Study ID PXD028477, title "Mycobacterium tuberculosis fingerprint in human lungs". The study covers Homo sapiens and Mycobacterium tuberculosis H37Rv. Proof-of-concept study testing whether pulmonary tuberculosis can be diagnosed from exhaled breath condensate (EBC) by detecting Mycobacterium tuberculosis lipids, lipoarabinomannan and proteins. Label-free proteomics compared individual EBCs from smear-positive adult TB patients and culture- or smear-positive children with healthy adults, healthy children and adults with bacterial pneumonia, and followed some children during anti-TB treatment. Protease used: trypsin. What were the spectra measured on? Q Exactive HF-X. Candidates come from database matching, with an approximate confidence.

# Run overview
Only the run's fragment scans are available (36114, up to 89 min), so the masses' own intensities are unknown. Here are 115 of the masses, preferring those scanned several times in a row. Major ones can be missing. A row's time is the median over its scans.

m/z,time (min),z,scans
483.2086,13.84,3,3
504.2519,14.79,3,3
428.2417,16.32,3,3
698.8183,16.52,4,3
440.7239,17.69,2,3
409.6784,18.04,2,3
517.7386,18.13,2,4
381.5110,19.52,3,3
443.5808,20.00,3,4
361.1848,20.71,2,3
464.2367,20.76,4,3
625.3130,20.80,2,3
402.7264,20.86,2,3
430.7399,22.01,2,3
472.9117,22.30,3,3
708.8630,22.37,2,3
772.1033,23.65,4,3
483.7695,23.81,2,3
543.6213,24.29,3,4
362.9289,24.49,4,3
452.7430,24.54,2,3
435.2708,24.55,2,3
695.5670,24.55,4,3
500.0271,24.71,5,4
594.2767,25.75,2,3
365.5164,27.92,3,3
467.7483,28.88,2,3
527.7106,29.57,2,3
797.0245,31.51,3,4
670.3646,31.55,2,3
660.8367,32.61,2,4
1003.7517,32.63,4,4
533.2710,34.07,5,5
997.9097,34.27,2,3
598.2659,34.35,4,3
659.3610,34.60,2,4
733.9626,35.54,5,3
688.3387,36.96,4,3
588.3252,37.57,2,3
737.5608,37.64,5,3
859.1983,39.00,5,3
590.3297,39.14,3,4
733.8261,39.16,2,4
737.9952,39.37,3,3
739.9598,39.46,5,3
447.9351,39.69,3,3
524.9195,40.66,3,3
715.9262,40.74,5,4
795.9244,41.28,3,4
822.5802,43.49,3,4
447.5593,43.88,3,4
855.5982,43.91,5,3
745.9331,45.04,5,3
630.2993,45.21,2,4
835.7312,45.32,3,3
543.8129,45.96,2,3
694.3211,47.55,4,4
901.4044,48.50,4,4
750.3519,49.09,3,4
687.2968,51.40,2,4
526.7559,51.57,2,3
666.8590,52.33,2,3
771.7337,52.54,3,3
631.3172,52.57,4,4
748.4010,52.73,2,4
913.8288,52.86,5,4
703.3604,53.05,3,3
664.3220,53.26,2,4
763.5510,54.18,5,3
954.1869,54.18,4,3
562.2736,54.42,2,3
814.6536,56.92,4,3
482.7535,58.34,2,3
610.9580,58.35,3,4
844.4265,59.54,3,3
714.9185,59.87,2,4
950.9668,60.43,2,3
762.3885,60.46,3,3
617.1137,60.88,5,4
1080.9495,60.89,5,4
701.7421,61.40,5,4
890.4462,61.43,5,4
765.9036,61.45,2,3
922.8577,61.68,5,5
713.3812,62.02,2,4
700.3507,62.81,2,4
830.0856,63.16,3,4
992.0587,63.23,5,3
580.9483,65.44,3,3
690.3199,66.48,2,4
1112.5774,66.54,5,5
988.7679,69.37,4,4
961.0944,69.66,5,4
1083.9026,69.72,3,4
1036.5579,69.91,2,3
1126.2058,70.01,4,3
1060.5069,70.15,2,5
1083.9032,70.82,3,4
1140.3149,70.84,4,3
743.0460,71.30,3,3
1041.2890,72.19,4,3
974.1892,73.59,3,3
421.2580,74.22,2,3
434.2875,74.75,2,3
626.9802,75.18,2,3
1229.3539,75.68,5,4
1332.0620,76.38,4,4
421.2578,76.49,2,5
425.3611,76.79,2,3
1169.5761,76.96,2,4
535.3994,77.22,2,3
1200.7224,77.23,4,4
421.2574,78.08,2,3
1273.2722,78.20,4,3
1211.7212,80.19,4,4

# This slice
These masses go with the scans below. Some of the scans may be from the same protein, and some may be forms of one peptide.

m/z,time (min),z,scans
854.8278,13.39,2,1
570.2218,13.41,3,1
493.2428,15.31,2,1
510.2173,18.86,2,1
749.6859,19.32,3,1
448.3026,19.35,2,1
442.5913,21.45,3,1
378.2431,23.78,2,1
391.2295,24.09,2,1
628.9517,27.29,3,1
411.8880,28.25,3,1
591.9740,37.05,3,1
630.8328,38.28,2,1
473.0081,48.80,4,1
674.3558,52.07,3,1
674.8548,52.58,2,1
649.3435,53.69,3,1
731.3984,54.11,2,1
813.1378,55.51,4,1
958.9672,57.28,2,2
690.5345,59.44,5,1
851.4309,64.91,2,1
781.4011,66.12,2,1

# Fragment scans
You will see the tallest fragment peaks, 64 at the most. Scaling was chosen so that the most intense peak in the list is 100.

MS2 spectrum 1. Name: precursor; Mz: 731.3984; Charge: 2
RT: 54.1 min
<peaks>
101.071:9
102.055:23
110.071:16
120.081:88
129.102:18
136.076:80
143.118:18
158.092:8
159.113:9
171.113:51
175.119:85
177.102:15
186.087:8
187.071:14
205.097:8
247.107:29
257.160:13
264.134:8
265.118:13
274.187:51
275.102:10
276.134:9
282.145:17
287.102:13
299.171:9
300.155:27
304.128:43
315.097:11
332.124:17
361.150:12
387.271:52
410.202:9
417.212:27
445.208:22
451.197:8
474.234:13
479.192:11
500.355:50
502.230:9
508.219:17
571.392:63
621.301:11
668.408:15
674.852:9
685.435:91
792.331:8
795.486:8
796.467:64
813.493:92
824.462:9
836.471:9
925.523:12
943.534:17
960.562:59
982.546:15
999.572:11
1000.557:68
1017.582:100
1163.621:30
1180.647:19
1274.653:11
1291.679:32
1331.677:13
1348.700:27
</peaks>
Peaks accounted for: {"1017.582": "y9", "813.493": "y7", "685.435": "y6", "120.081": "Imm-F", "175.119": "y1", "136.076": "Imm-Y", "1000.557": "y9-NH3", "796.467": "y7-NH3", "571.392": "y5", "960.562": "y8", "387.271": "y3", "274.187": "y2", "171.113": "b2", "500.355": "y4", "1291.679": "y11", "1163.621": "y10-NH3", "247.107": "int. E[-18.0106]Y-CO", "1348.700": "y12", "417.212": "a4", "445.208": "b4", "1180.647": "y10", "143.118": "a2", "282.145": "b3", "332.124": "int. GE[-18.0106]Y", "943.534": "y8-NH3", "177.102": "int. GF-CO", "668.408": "y6-NH3", "474.234": "a5", "257.160": "y2-NH3", "1331.677": "y12-NH3", "1274.653": "y11-NH3", "479.192": "int. E[-18.0106]YGF", "275.102": "int. E[-18.0106]Y", "101.071": "Imm-Q", "276.134": "int. FQ", "502.230": "b5", "674.852": "y12^2", "299.171": "int. NAL", "158.092": "y1-NH3", "264.134": "b3-H2O", "205.097": "int. GF", "186.087": "int. NA"}
Match: LGE[-18.0106]YGFQNALIVR
Certainty: 90%

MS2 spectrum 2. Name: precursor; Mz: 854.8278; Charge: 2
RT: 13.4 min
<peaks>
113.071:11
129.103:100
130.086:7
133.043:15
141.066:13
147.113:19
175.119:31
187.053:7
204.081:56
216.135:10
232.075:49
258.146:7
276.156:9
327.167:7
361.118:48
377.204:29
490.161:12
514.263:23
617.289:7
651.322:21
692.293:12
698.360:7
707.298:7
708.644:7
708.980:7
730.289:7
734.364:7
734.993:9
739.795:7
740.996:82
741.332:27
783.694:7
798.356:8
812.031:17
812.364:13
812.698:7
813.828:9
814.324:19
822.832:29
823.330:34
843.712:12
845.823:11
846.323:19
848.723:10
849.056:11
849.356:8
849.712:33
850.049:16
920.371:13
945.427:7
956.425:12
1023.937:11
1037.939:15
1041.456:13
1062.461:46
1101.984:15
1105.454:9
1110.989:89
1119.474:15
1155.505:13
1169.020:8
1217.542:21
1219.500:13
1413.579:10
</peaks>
Peaks accounted for: {"129.103": "y1-H2O", "204.081": "a2", "232.075": "b2", "361.118": "b3", "823.330": "precursor-CH4SO^2+i", "377.204": "y3", "822.832": "precursor-CH4SO^2", "514.263": "y4", "651.322": "y5", "147.113": "y1", "846.323": "precursor-NH3^2", "133.043": "a1", "1219.500": "y9", "1041.456": "y8-CH4SO", "1155.505": "y9-CH4SO", "490.161": "b4", "845.823": "precursor-H2O^2", "1413.579": "y11-CH4SO", "276.156": "y2", "1105.454": "y8", "798.356": "y6", "258.146": "y2-H2O", "945.427": "y7", "130.086": "y1-NH3", "730.289": "y11-H2O^2", "734.364": "y6-CH4SO"}
Match: C[+57.0215]AEENC[+57.0215]FM[+15.9949]HHTEK
Certainty: 99%

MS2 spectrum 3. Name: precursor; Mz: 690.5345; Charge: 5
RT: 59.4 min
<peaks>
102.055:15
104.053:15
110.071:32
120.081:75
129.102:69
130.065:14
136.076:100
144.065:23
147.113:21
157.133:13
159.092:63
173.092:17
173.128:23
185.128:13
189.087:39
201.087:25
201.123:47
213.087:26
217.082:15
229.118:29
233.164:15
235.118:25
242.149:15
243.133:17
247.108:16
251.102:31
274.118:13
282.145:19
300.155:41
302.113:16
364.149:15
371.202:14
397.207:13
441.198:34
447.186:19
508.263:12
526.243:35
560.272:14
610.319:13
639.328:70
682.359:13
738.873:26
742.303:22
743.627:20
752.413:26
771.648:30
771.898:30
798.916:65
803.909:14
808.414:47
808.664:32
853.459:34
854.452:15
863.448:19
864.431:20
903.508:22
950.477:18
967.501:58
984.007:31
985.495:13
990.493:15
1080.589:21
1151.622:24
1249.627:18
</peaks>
Peaks accounted for: {"136.076": "Imm-Y", "129.102": "y1-H2O", "798.916": "y14^2", "159.092": "Imm-W", "441.198": "int. PDLD", "110.071": "Imm-H", "984.007": "y18^2", "201.087": "b2", "742.303": "int. PDLDWD", "147.113": "y1", "864.431": "y7", "447.186": "b4-H2O", "1249.627": "y11", "173.092": "a2", "102.055": "Imm-E", "242.149": "int. GAL", "364.149": "b3", "371.202": "y3", "560.272": "b5-H2O", "508.263": "y4"}
Match: AEYTLPDLDWDYGALEPHISGQINELHHSK
Certainty: 90%
Protein: Superoxide dismutase [Fe] (sodB, P9WGE7, Mycobacterium tuberculosis)
Looks chimeric with: EVALNTIIFM[+15.9949]GR/2 at m/z 690.37, with b2 229.118, b3 300.155, y4 526.243, y5 639.328, y6 752.413, y7 853.459, y8 967.501, y9 1080.589, y10 1151.622

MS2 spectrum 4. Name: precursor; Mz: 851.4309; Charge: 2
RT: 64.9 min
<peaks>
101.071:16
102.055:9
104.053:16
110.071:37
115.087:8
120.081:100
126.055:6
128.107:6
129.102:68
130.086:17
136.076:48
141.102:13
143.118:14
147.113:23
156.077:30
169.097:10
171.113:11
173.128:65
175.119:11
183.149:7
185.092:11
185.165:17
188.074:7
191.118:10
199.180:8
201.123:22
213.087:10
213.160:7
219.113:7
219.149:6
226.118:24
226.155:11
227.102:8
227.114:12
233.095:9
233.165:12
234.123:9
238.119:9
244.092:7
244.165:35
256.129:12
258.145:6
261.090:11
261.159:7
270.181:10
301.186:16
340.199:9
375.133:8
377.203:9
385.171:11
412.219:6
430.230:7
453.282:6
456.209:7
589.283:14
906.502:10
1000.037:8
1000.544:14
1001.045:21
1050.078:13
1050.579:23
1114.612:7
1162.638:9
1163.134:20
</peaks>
Peaks accounted for: {"136.076": "Imm-Y", "110.071": "Imm-H", "156.077": "y1", "104.053": "Imm-M", "141.102": "a2", "256.129": "b3", "227.114": "y2", "385.171": "int. PSAE", "169.097": "b2", "238.119": "b3-H2O", "102.055": "Imm-E", "340.199": "y3", "456.209": "b5", "453.282": "y4"}
Match: APSAEVEMTAYVILAH
Certainty: 75%

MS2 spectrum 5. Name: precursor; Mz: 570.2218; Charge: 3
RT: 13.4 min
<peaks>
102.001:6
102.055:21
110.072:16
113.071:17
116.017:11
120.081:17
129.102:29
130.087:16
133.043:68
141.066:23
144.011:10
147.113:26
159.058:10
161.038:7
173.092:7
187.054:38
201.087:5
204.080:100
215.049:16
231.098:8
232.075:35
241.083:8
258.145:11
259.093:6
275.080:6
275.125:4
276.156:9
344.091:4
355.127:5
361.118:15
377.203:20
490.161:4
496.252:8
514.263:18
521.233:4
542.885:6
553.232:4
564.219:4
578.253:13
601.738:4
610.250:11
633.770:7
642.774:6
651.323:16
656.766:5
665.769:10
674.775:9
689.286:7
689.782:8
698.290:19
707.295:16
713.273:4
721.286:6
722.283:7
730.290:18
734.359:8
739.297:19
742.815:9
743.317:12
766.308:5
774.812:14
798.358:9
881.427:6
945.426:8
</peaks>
Same neutral mass as scan 2, at another charge and at about the same time. The peaks in common include scan 2's b4, y1, y2, y3, y4, y5, y6 and y7.
Peaks accounted for: {"204.080": "a2", "133.043": "a1", "232.075": "b2", "129.102": "y1-H2O", "147.113": "y1", "102.055": "Imm-E", "377.203": "y3", "739.297": "y11^2", "730.290": "y11-H2O^2", "514.263": "y4", "120.081": "Imm-F", "130.087": "y1-NH3", "707.295": "y11-CH4SO^2", "110.072": "Imm-H", "651.323": "y5", "361.118": "b3", "774.812": "y12^2", "578.253": "y9-CH4SO^2", "743.317": "y12-CH4SO^2+i", "258.145": "y2-H2O", "610.250": "y9^2", "665.769": "y10-H2O^2", "276.156": "y2", "742.815": "y12-CH4SO^2", "674.775": "y10^2", "798.358": "y6", "945.426": "y7", "241.083": "int. EE-H2O", "734.359": "y6-CH4SO", "496.252": "y4-H2O", "231.098": "int. TE", "173.092": "int. AE-CO", "881.427": "y7-CH4SO", "642.774": "y10-CH4SO^2", "259.093": "int. EE", "275.080": "int. NC[+57.0215]", "201.087": "int. AE", "766.308": "y12-NH3^2", "275.125": "int. HH", "553.232": "y8^2", "564.219": "precursor-H2O^3", "601.738": "y9-NH3^2", "521.233": "y8-CH4SO^2", "490.161": "b4"}
Match: C[+57.0215]AEENC[+57.0215]FM[+15.9949]HHTEK
Certainty: 99%

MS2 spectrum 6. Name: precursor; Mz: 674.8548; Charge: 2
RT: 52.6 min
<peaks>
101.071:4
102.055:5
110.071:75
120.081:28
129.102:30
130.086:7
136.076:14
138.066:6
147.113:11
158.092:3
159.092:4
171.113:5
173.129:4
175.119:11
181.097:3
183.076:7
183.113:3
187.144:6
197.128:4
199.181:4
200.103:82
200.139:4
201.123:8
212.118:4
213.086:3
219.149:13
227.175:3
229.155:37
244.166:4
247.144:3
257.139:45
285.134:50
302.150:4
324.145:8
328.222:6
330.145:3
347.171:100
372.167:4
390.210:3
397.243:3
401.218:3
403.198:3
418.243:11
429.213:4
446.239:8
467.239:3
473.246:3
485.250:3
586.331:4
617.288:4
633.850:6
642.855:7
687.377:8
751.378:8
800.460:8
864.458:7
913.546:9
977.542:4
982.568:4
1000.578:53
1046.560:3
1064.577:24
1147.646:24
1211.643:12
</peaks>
Peaks accounted for: {"110.071": "Imm-H", "1000.578": "y9-CH4SO", "285.134": "b2", "257.139": "a2", "120.081": "Imm-F", "1064.577": "y9", "1147.646": "y10-CH4SO", "1211.643": "y10", "175.119": "y1", "913.546": "y8-CH4SO", "751.378": "y6", "800.460": "y7-CH4SO", "687.377": "y6-CH4SO", "642.855": "precursor-CH4SO^2", "864.458": "y7", "328.222": "int. LLT", "372.167": "b3", "977.542": "y8", "586.331": "y5-CH4SO", "473.246": "y4-CH4SO", "485.250": "b4", "467.239": "b4-H2O", "158.092": "y1-NH3", "390.210": "y3", "1046.560": "y9-H2O"}
Match: HFSLLTIM[+15.9949]TNR
Certainty: 99%

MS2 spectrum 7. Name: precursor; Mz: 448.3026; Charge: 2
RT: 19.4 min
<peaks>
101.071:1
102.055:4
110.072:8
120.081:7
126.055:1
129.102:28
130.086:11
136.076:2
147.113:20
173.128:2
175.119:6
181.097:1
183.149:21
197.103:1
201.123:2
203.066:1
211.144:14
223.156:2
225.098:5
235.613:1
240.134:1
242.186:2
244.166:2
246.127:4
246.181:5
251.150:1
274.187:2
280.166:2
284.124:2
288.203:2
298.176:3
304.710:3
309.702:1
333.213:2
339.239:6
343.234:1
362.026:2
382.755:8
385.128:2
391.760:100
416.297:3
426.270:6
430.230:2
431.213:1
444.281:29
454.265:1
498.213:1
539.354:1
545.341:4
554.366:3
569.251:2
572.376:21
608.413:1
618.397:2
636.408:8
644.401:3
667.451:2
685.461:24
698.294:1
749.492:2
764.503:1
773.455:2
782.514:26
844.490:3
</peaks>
Peaks accounted for: {"391.760": "y7^2", "444.281": "y4", "129.102": "y1-H2O", "782.514": "y7", "685.461": "y6", "572.376": "y5", "183.149": "a2", "147.113": "y1", "211.144": "b2", "130.086": "y1-NH3", "636.408": "int. PLKPTV", "382.755": "y7-H2O^2", "426.270": "y4-H2O", "339.239": "int. PLK", "246.181": "y2", "554.366": "y5-H2O", "298.176": "int. PTV", "201.123": "int. TV", "280.166": "int. PTV-H2O", "173.128": "int. TV-CO", "242.186": "int. LK", "667.451": "y6-H2O", "749.492": "b7", "764.503": "y7-H2O", "343.234": "y6^2"}
Match: IPLKPTVK
Certainty: 99%
Protein: Alpha-2-macroglobulin (A2M, P01023) (or a close relative)

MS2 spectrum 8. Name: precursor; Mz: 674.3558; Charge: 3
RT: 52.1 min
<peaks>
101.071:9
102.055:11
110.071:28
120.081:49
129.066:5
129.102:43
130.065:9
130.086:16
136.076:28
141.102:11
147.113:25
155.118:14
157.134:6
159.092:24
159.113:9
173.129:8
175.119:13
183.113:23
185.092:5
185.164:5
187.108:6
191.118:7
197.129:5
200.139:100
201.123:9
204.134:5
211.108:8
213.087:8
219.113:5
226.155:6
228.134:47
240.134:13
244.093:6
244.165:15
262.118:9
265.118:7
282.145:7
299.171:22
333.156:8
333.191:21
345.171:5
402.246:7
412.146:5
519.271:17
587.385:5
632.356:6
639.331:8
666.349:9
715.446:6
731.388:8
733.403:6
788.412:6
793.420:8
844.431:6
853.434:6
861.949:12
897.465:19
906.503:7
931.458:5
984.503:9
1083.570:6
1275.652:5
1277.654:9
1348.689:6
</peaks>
Peaks accounted for: {"200.139": "a2", "120.081": "Imm-F", "228.134": "b2", "129.102": "y1-H2O", "110.071": "Imm-H", "147.113": "y1", "159.092": "Imm-W", "299.171": "b3", "333.191": "y2", "897.465": "y15^2", "519.271": "y3", "130.086": "y1-NH3", "861.949": "y14^2", "1277.654": "y10", "984.503": "y7", "262.118": "int. FN", "101.071": "int. AG-CO", "333.156": "int. AFN", "211.108": "b2-NH3", "731.388": "y12^2", "639.331": "y10^2", "191.118": "int. AF-CO", "282.145": "b3-NH3", "1083.570": "y8", "788.412": "y13^2", "853.434": "y6-NH3", "1348.689": "y11", "733.403": "y5", "632.356": "y4", "219.113": "int. AF", "129.066": "int. AG"}
Match: NLAFNLAGHVNHTIWWK
Certainty: 99%
Protein: Superoxide dismutase [Fe] (sodB, P9WGE7, Mycobacterium tuberculosis)

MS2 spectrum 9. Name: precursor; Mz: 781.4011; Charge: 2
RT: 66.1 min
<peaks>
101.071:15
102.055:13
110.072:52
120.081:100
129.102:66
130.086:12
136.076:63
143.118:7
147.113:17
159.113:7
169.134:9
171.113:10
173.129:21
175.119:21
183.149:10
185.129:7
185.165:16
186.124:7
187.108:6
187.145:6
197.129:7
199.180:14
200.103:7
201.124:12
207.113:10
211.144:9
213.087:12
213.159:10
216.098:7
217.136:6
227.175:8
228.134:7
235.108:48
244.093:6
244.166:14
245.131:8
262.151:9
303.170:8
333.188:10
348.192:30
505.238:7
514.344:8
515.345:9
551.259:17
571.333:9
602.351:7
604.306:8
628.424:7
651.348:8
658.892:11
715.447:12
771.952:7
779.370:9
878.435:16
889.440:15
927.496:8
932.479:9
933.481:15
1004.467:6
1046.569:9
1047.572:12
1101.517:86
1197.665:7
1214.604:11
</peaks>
Peaks accounted for: {"1101.517": "y11", "136.076": "Imm-Y", "235.108": "b2", "348.192": "b3", "175.119": "y1", "551.259": "y11^2", "889.440": "y9", "102.055": "Imm-E", "1214.604": "y12", "207.113": "a2", "333.188": "y3", "604.306": "y6", "505.238": "y5", "1004.467": "y10"}
Match: YAILPDGEVVGDSAR
Certainty: 99%

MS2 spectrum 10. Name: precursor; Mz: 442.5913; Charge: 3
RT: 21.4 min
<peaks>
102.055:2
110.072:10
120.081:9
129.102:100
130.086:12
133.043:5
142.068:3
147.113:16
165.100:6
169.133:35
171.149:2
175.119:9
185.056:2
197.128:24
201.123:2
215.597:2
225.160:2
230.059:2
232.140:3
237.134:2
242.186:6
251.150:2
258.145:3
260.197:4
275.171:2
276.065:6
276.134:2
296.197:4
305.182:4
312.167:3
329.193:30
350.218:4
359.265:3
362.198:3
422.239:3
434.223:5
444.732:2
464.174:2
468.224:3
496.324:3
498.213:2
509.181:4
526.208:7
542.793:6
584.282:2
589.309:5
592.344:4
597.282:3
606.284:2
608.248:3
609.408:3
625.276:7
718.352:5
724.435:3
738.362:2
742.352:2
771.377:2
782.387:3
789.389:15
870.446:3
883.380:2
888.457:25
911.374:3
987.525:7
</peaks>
Peaks accounted for: {"129.102": "y1-H2O", "888.457": "y8", "147.113": "y1", "789.389": "y7", "130.086": "y1-NH3", "110.072": "Imm-H", "120.081": "Imm-F", "987.525": "y9", "242.186": "b2", "542.793": "y10^2", "589.309": "y5", "718.352": "y6", "296.197": "b6-NH3^2", "305.182": "y3", "870.446": "y8-H2O", "362.198": "y10^3", "771.377": "y7-H2O", "444.732": "y8^2", "102.055": "Imm-E", "225.160": "b2-NH3"}
Match: LKPVVAEFHGTK
Certainty: 99%

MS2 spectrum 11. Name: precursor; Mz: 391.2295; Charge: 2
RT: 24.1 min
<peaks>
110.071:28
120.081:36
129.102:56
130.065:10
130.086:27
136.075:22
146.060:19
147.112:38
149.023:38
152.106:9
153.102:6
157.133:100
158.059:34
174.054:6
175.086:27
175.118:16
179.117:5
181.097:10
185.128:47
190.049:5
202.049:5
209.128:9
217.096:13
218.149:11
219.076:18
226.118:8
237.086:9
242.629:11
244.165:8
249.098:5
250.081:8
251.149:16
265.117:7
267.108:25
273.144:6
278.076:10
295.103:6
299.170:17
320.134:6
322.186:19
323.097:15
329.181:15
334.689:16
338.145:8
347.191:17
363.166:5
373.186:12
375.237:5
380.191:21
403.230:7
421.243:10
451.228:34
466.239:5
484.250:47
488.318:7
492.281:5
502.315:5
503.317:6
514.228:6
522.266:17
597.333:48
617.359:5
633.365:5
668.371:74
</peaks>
Peaks accounted for: {"157.133": "a2", "668.371": "y6", "129.102": "y1-H2O", "597.333": "y5", "185.128": "b2", "484.250": "y4", "147.112": "y1", "451.228": "int. ALHE", "110.071": "Imm-H", "130.086": "y1-NH3", "267.108": "int. HE", "380.191": "int. LHE", "322.186": "int. ALH", "347.191": "y3", "299.170": "y5^2", "251.149": "int. LH", "334.689": "y6^2", "329.181": "y3-H2O", "242.629": "y4^2", "218.149": "y2", "338.145": "int. HEA", "320.134": "int. HEA-H2O", "466.239": "y4-H2O", "249.098": "int. HE-H2O"}
Match: IALHEAK
Certainty: 90%

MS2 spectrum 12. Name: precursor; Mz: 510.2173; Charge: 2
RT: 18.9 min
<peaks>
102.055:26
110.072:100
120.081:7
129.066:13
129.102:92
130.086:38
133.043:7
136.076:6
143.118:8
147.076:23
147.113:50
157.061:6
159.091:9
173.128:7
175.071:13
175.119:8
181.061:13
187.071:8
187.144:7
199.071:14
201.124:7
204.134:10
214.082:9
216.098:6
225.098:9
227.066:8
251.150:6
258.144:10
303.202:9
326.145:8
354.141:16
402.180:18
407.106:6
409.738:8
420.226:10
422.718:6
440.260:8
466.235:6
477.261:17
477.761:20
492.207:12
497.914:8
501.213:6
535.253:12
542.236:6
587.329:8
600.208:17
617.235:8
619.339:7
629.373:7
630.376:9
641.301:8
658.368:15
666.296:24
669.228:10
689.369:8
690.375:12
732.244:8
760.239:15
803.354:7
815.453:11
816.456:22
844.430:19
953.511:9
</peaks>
Peaks accounted for: {"110.072": "Imm-H", "129.102": "y1-H2O", "147.113": "y1", "130.086": "y1-NH3", "666.296": "y5", "402.180": "y6^2", "600.208": "b5", "354.141": "b3", "760.239": "b6", "199.071": "b2-H2O", "535.253": "y4", "420.226": "y3", "326.145": "a3", "732.244": "a6", "133.043": "Imm-C(cam)", "803.354": "y6", "407.106": "int. MDC[+57.0215]", "501.213": "precursor-H2O^2"}
Match: TS[+27.9949]HMDC[+57.0215]IK
Certainty: 50%
Could also be: [+27.9949]-TSHMDC[+57.0215]IK (35%)

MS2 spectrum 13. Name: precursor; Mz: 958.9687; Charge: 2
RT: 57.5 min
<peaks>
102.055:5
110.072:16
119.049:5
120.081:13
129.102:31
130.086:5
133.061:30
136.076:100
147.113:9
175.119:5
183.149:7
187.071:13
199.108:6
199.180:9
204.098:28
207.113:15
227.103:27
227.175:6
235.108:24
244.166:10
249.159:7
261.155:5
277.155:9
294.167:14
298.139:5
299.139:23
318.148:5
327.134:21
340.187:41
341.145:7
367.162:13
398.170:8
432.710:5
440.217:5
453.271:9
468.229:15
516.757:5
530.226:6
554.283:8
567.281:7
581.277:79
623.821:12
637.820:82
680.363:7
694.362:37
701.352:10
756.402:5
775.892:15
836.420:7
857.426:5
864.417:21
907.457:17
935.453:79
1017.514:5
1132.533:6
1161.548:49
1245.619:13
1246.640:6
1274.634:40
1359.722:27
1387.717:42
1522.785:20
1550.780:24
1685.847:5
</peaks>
Peaks accounted for: {"136.076": "Imm-Y", "637.820": "b10^2", "581.277": "b9^2", "935.453": "b7", "1161.548": "b9", "1387.717": "b11", "340.187": "int. PEL", "1274.634": "b10", "694.362": "b11^2", "133.061": "y1", "204.098": "y2", "1359.722": "a11", "227.103": "int. PE", "1550.780": "b12", "235.108": "int. YA", "299.139": "int. YY-CO", "327.134": "int. YY", "864.417": "b6", "1522.785": "a12", "907.457": "a7", "110.072": "Imm-H", "207.113": "int. YA-CO", "468.229": "b7^2", "775.892": "b12^2", "294.167": "b2", "367.162": "y3", "187.071": "y2-NH3", "120.081": "Imm-F", "701.352": "b5", "199.180": "int. LL-CO", "453.271": "int. PELL", "277.155": "int. LY", "554.283": "b4", "398.170": "int. YYA", "249.159": "int. LY-CO", "836.420": "a6", "199.108": "int. PE-CO", "530.226": "y4", "1246.640": "a10", "227.175": "int. LL", "516.757": "b8^2", "298.139": "int. APE", "440.217": "int. LYY", "102.055": "Imm-E", "857.426": "b13^2"}
Match: RHPYFYAPELLYYAN
Certainty: 99%

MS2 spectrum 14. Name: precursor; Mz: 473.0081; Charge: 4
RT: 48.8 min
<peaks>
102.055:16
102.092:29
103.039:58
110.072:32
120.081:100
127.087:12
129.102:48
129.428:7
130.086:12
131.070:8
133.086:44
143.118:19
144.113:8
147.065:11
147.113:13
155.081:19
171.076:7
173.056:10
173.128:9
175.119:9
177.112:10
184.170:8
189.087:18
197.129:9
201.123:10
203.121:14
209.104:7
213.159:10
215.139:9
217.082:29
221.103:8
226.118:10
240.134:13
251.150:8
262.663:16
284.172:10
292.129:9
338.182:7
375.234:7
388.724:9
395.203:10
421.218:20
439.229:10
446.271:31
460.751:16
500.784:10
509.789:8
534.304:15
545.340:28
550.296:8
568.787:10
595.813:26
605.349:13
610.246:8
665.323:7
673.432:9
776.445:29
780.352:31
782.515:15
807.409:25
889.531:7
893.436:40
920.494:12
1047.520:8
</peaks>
Peaks accounted for: {"120.081": "Imm-F", "110.072": "Imm-H", "446.271": "y4", "776.445": "y7", "545.340": "y5", "595.813": "y11^2", "421.218": "b4-H2O", "102.055": "Imm-E", "534.304": "b5-H2O", "201.123": "b2", "439.229": "b4", "500.784": "y9-H2O^2", "175.119": "y1", "173.128": "a2", "673.432": "y6", "388.724": "y7^2", "509.789": "y9^2", "338.182": "b3", "375.234": "y3", "889.531": "y8"}
Match: SLHTLFGDELCKVASLR
Certainty: 90%

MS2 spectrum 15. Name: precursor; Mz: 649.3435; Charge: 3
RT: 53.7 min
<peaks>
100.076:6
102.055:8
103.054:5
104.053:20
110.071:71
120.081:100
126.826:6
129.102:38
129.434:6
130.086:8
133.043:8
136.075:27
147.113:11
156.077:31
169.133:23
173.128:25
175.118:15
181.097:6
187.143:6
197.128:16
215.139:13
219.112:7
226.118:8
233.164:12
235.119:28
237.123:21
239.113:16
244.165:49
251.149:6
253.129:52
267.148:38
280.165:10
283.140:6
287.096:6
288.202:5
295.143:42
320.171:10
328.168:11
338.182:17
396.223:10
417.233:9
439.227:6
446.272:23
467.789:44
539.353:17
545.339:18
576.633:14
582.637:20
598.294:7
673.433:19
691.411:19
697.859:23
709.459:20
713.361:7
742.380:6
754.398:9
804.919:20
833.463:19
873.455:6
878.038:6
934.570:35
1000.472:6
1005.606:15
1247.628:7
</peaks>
Relative to scan 14, the neutral mass is about 57.01 Da heavier. Recurring here: that scan's b3, b4, y1, y4, y5 and y6. Moved by the same mass, divided by the ion's charge: scan 14's y7 to 833.463, y7^2 to 417.233.
Peaks accounted for: {"120.081": "Imm-F", "110.071": "Imm-H", "173.128": "a2", "697.859": "y12^2", "446.272": "y4", "582.637": "y15^3", "804.919": "y14^2", "833.463": "y7", "673.433": "y6", "545.339": "y5", "338.182": "b3", "175.118": "y1", "320.171": "b3-H2O", "417.233": "y7^2", "754.398": "y13^2", "102.055": "Imm-E", "133.043": "Imm-C(cam)", "1247.628": "y11", "439.227": "b4", "1000.472": "b9", "873.455": "y15^2", "288.202": "y2"}
Match: SLHTLFGDELC[+57.0215]KVASLR
Certainty: 99%

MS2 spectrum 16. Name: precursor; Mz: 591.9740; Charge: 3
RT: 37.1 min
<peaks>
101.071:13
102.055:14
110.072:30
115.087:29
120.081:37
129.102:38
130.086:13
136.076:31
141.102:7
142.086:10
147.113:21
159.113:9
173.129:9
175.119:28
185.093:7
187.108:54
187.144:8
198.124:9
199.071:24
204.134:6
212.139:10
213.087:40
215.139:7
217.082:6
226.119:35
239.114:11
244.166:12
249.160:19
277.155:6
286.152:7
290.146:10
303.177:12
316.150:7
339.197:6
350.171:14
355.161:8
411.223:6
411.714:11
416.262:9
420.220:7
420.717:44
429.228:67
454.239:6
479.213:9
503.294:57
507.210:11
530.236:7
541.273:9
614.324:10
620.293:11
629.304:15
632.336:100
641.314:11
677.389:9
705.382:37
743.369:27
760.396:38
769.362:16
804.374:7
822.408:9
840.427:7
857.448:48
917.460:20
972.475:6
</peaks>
Peaks accounted for: {"632.336": "y5", "429.228": "y7^2", "503.294": "y4", "857.448": "y7", "420.717": "y7-NH3^2", "213.087": "int. PD", "760.396": "y6", "705.382": "b5", "226.119": "int. PQ", "136.076": "Imm-Y", "175.119": "y1", "743.369": "y6-NH3", "199.071": "int. ES-H2O", "917.460": "b7", "249.160": "a2", "102.055": "Imm-E", "350.171": "int. YK[+58.0055]", "101.071": "Imm-Q", "303.177": "y2", "614.324": "y5-H2O", "416.262": "y3", "677.389": "a5", "479.213": "int. YK[+58.0055]E", "198.124": "int. PQ-CO", "355.161": "int. PQE", "316.150": "int. K[+58.0055]E", "286.152": "y2-NH3", "185.093": "int. PD-CO", "840.427": "y7-NH3", "420.220": "y7-H2O^2", "277.155": "b2", "217.082": "int. ES", "972.475": "y8"}
Match: LYK[+58.0055]ELPDPQESIQR
Certainty: 70%

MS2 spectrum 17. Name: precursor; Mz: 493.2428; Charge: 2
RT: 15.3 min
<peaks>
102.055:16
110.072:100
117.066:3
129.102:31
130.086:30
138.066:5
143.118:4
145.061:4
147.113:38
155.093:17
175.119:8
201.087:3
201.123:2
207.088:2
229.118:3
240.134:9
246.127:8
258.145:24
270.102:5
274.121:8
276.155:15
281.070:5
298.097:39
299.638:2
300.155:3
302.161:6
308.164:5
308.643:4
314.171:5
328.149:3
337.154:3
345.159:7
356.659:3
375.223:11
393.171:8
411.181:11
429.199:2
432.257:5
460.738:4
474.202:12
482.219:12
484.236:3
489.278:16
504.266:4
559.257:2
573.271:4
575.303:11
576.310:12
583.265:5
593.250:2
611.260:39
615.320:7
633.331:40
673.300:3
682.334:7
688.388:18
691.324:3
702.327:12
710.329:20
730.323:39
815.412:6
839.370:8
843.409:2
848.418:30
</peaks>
Peaks accounted for: none
Match: no peptide assigned

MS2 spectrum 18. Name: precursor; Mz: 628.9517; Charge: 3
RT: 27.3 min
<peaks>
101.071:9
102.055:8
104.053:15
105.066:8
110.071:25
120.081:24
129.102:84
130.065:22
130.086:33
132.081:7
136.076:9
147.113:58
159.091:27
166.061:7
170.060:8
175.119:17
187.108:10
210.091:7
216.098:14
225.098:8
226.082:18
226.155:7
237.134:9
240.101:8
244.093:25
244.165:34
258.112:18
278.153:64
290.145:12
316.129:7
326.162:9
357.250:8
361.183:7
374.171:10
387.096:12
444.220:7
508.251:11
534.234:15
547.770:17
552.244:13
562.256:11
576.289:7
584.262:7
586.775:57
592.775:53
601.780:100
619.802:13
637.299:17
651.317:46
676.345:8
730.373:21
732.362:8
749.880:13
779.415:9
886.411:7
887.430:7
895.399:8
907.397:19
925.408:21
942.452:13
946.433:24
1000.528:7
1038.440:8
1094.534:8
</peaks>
Peaks accounted for: {"129.102": "y1-H2O", "147.113": "y1", "244.165": "y2", "130.086": "y1-NH3", "110.071": "Imm-H", "120.081": "Imm-F", "619.802": "y11^2", "749.880": "y13^2", "387.096": "b3", "676.345": "y12^2", "102.055": "Imm-E", "357.250": "y3", "886.411": "y8", "226.155": "y2-H2O", "576.289": "y10^2"}
Match: N[-17.0265]EC[+57.0215]FLSHKDDSPDLPK
Certainty: 70%

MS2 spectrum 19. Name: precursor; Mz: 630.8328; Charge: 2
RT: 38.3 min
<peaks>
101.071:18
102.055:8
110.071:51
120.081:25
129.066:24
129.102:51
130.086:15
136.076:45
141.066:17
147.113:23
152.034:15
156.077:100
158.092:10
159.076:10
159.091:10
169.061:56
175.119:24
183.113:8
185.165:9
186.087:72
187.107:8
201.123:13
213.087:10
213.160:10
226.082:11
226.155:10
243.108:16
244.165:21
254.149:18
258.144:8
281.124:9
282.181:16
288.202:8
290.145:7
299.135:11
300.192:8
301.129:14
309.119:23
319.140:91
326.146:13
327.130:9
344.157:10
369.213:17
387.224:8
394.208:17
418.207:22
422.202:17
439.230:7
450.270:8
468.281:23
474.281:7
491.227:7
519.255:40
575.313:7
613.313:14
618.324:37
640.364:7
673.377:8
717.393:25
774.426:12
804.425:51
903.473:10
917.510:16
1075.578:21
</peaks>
Peaks accounted for: {"156.077": "y1", "319.140": "y2", "186.087": "b2", "169.061": "b2-NH3", "110.071": "Imm-H", "804.425": "y7", "136.076": "Imm-Y", "519.255": "y4", "618.324": "y5", "717.393": "y6", "418.207": "y3", "1075.578": "y10", "101.071": "Imm-Q", "141.066": "int. GT-H2O", "917.510": "y8", "282.181": "int. LSV-H2O", "243.108": "b3", "301.129": "y2-H2O", "326.146": "b4-H2O", "201.123": "int. LS", "226.082": "b3-NH3", "159.076": "int. GT", "158.092": "a2", "344.157": "b4", "327.130": "b4-NH3", "387.224": "int. SVVT", "183.113": "int. LS-H2O", "300.192": "int. LSV", "187.107": "int. SV", "439.230": "b5-H2O"}
Match: GQGTLSVVTVYH
Certainty: 99%

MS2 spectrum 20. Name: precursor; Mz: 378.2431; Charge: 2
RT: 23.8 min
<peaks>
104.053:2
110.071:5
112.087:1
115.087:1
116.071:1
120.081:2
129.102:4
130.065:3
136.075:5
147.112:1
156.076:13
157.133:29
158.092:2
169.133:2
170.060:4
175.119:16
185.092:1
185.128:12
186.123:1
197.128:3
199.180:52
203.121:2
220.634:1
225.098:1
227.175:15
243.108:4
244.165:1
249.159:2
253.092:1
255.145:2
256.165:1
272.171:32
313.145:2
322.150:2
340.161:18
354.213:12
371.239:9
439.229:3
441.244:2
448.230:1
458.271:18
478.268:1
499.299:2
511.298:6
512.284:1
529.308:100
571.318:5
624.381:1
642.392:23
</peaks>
Peaks accounted for: {"529.308": "y5", "199.180": "a2", "157.133": "int. LA-CO", "642.392": "y6", "458.271": "y4", "175.119": "y1", "227.175": "b2", "354.213": "y3-NH3", "185.128": "int. LA", "371.239": "y3", "511.298": "y5-H2O", "197.128": "int. PV", "169.133": "int. PV-CO", "158.092": "y1-NH3", "441.244": "y4-NH3", "512.284": "y5-NH3", "112.087": "Imm-R-NH3", "185.092": "int. SP", "624.381": "y6-H2O", "220.634": "y4-H2O^2"}
Match: LLASPVR
Certainty: 98%

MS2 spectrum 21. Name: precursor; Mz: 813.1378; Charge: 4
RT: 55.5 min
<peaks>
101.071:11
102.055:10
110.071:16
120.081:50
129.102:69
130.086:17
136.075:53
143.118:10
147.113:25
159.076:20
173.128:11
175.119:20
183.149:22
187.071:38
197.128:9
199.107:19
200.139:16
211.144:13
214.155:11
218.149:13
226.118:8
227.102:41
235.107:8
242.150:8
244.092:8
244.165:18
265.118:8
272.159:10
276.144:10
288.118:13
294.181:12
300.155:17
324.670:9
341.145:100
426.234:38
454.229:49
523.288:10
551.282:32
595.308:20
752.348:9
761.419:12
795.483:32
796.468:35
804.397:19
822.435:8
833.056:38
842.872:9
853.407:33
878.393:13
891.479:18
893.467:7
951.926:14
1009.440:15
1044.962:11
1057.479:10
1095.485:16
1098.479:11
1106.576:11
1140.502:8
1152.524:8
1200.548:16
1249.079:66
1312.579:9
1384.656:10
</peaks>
Peaks accounted for: {"341.145": "int. PEN", "129.102": "y1-H2O", "1249.079": "y21^2", "136.075": "Imm-Y", "120.081": "Imm-F", "454.229": "int. IPEN", "187.071": "b2", "833.056": "y21^3", "551.282": "int. PENLP", "147.113": "y1", "595.308": "int. PPLTAD", "159.076": "a2", "130.086": "y1-NH3", "300.155": "b3", "1095.485": "y18^2", "200.139": "y2-H2O", "1200.548": "y20^2", "1009.440": "y16^2", "951.926": "y15^2", "878.393": "y14^2", "288.118": "int. TAD", "218.149": "y2", "1098.479": "y8", "101.071": "Imm-Q", "1044.962": "y17^2", "102.055": "Imm-E", "272.159": "a3", "842.872": "y13^2", "1312.579": "y10", "752.348": "y6"}
Match: DAIPENLPPLTADFAEDKDVC[+57.0215]K[+58.0055]NYQEAK
Certainty: 70%

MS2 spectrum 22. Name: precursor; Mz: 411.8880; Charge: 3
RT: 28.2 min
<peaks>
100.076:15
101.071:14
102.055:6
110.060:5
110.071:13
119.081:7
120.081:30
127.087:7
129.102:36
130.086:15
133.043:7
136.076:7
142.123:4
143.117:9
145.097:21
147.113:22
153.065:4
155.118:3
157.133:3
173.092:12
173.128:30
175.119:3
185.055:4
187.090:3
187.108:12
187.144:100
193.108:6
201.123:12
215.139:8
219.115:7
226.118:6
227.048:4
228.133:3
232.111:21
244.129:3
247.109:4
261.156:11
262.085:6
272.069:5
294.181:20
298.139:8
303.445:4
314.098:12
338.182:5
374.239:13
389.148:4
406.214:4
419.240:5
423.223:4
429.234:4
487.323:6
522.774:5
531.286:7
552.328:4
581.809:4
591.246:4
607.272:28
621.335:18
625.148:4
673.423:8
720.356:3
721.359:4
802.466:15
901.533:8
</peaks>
Peaks accounted for: {"129.102": "y1-H2O", "147.113": "y1", "145.097": "a2", "802.466": "y6", "130.086": "y1-NH3", "374.239": "y3", "173.092": "b2", "261.156": "y2", "901.533": "y7", "673.423": "y5", "531.286": "y8^2", "133.043": "Imm-C(cam)", "102.055": "Imm-E", "487.323": "y4", "522.774": "y8-NH3^2", "406.214": "precursor-NH3^3", "389.148": "int. C[+57.0215]VE", "581.809": "y9^2", "429.234": "int. EK[+58.0055]I", "244.129": "y2-NH3"}
Match: ATC[+57.0215]VEK[+58.0055]ILNK
Certainty: 75%

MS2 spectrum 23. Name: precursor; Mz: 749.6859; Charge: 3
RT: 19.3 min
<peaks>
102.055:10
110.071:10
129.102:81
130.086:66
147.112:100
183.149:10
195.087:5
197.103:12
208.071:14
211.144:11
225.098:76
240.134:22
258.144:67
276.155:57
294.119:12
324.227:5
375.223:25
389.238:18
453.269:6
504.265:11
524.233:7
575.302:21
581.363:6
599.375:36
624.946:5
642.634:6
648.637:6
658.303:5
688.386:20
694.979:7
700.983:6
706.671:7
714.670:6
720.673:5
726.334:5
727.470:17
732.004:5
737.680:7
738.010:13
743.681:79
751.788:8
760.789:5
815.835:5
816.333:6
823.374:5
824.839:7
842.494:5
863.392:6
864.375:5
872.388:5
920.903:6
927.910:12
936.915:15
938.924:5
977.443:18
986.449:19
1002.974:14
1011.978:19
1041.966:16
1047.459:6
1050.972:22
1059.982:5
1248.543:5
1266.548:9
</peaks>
Peaks accounted for: none
Match: no peptide assigned

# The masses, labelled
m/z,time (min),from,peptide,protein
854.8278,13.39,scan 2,C[+57.0215]AEENC[+57.0215]FM[+15.9949]HHTEK,-
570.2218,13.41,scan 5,C[+57.0215]AEENC[+57.0215]FM[+15.9949]HHTEK,-
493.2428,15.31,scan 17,unassigned,-
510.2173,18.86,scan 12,TS[+27.9949]HMDC[+57.0215]IK (site uncertain),-
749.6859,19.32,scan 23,unassigned,-
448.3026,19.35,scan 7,IPLKPTVK,A2M (or a close relative)
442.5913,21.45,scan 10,LKPVVAEFHGTK,-
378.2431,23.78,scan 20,LLASPVR,-
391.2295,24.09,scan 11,IALHEAK,-
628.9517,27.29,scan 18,N[-17.0265]EC[+57.0215]FLSHKDDSPDLPK (uncertain),-
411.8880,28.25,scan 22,ATC[+57.0215]VEK[+58.0055]ILNK (uncertain),-
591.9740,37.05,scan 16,LYK[+58.0055]ELPDPQESIQR (uncertain),-
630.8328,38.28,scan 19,GQGTLSVVTVYH,-
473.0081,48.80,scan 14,SLHTLFGDELCKVASLR,-
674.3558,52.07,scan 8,NLAFNLAGHVNHTIWWK,sodB
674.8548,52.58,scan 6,HFSLLTIM[+15.9949]TNR,-
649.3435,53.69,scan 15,SLHTLFGDELC[+57.0215]KVASLR,-
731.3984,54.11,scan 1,LGE[-18.0106]YGFQNALIVR,-
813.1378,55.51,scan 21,DAIPENLPPLTADFAEDKDVC[+57.0215]K[+58.0055]NYQEAK (uncertain),-
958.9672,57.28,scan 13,RHPYFYAPELLYYAN,-
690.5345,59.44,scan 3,AEYTLPDLDWDYGALEPHISGQINELHHSK,sodB
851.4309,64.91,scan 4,APSAEVEMTAYVILAH (uncertain),-
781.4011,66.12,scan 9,YAILPDGEVVGDSAR,-

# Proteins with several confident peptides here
- Scans 3 and 8: 2 peptides of Superoxide dismutase [Fe] (sodB, P9WGE7, Mycobacterium tuberculosis). These scans cover residues 2-31 and 65-81 of its 207 residues.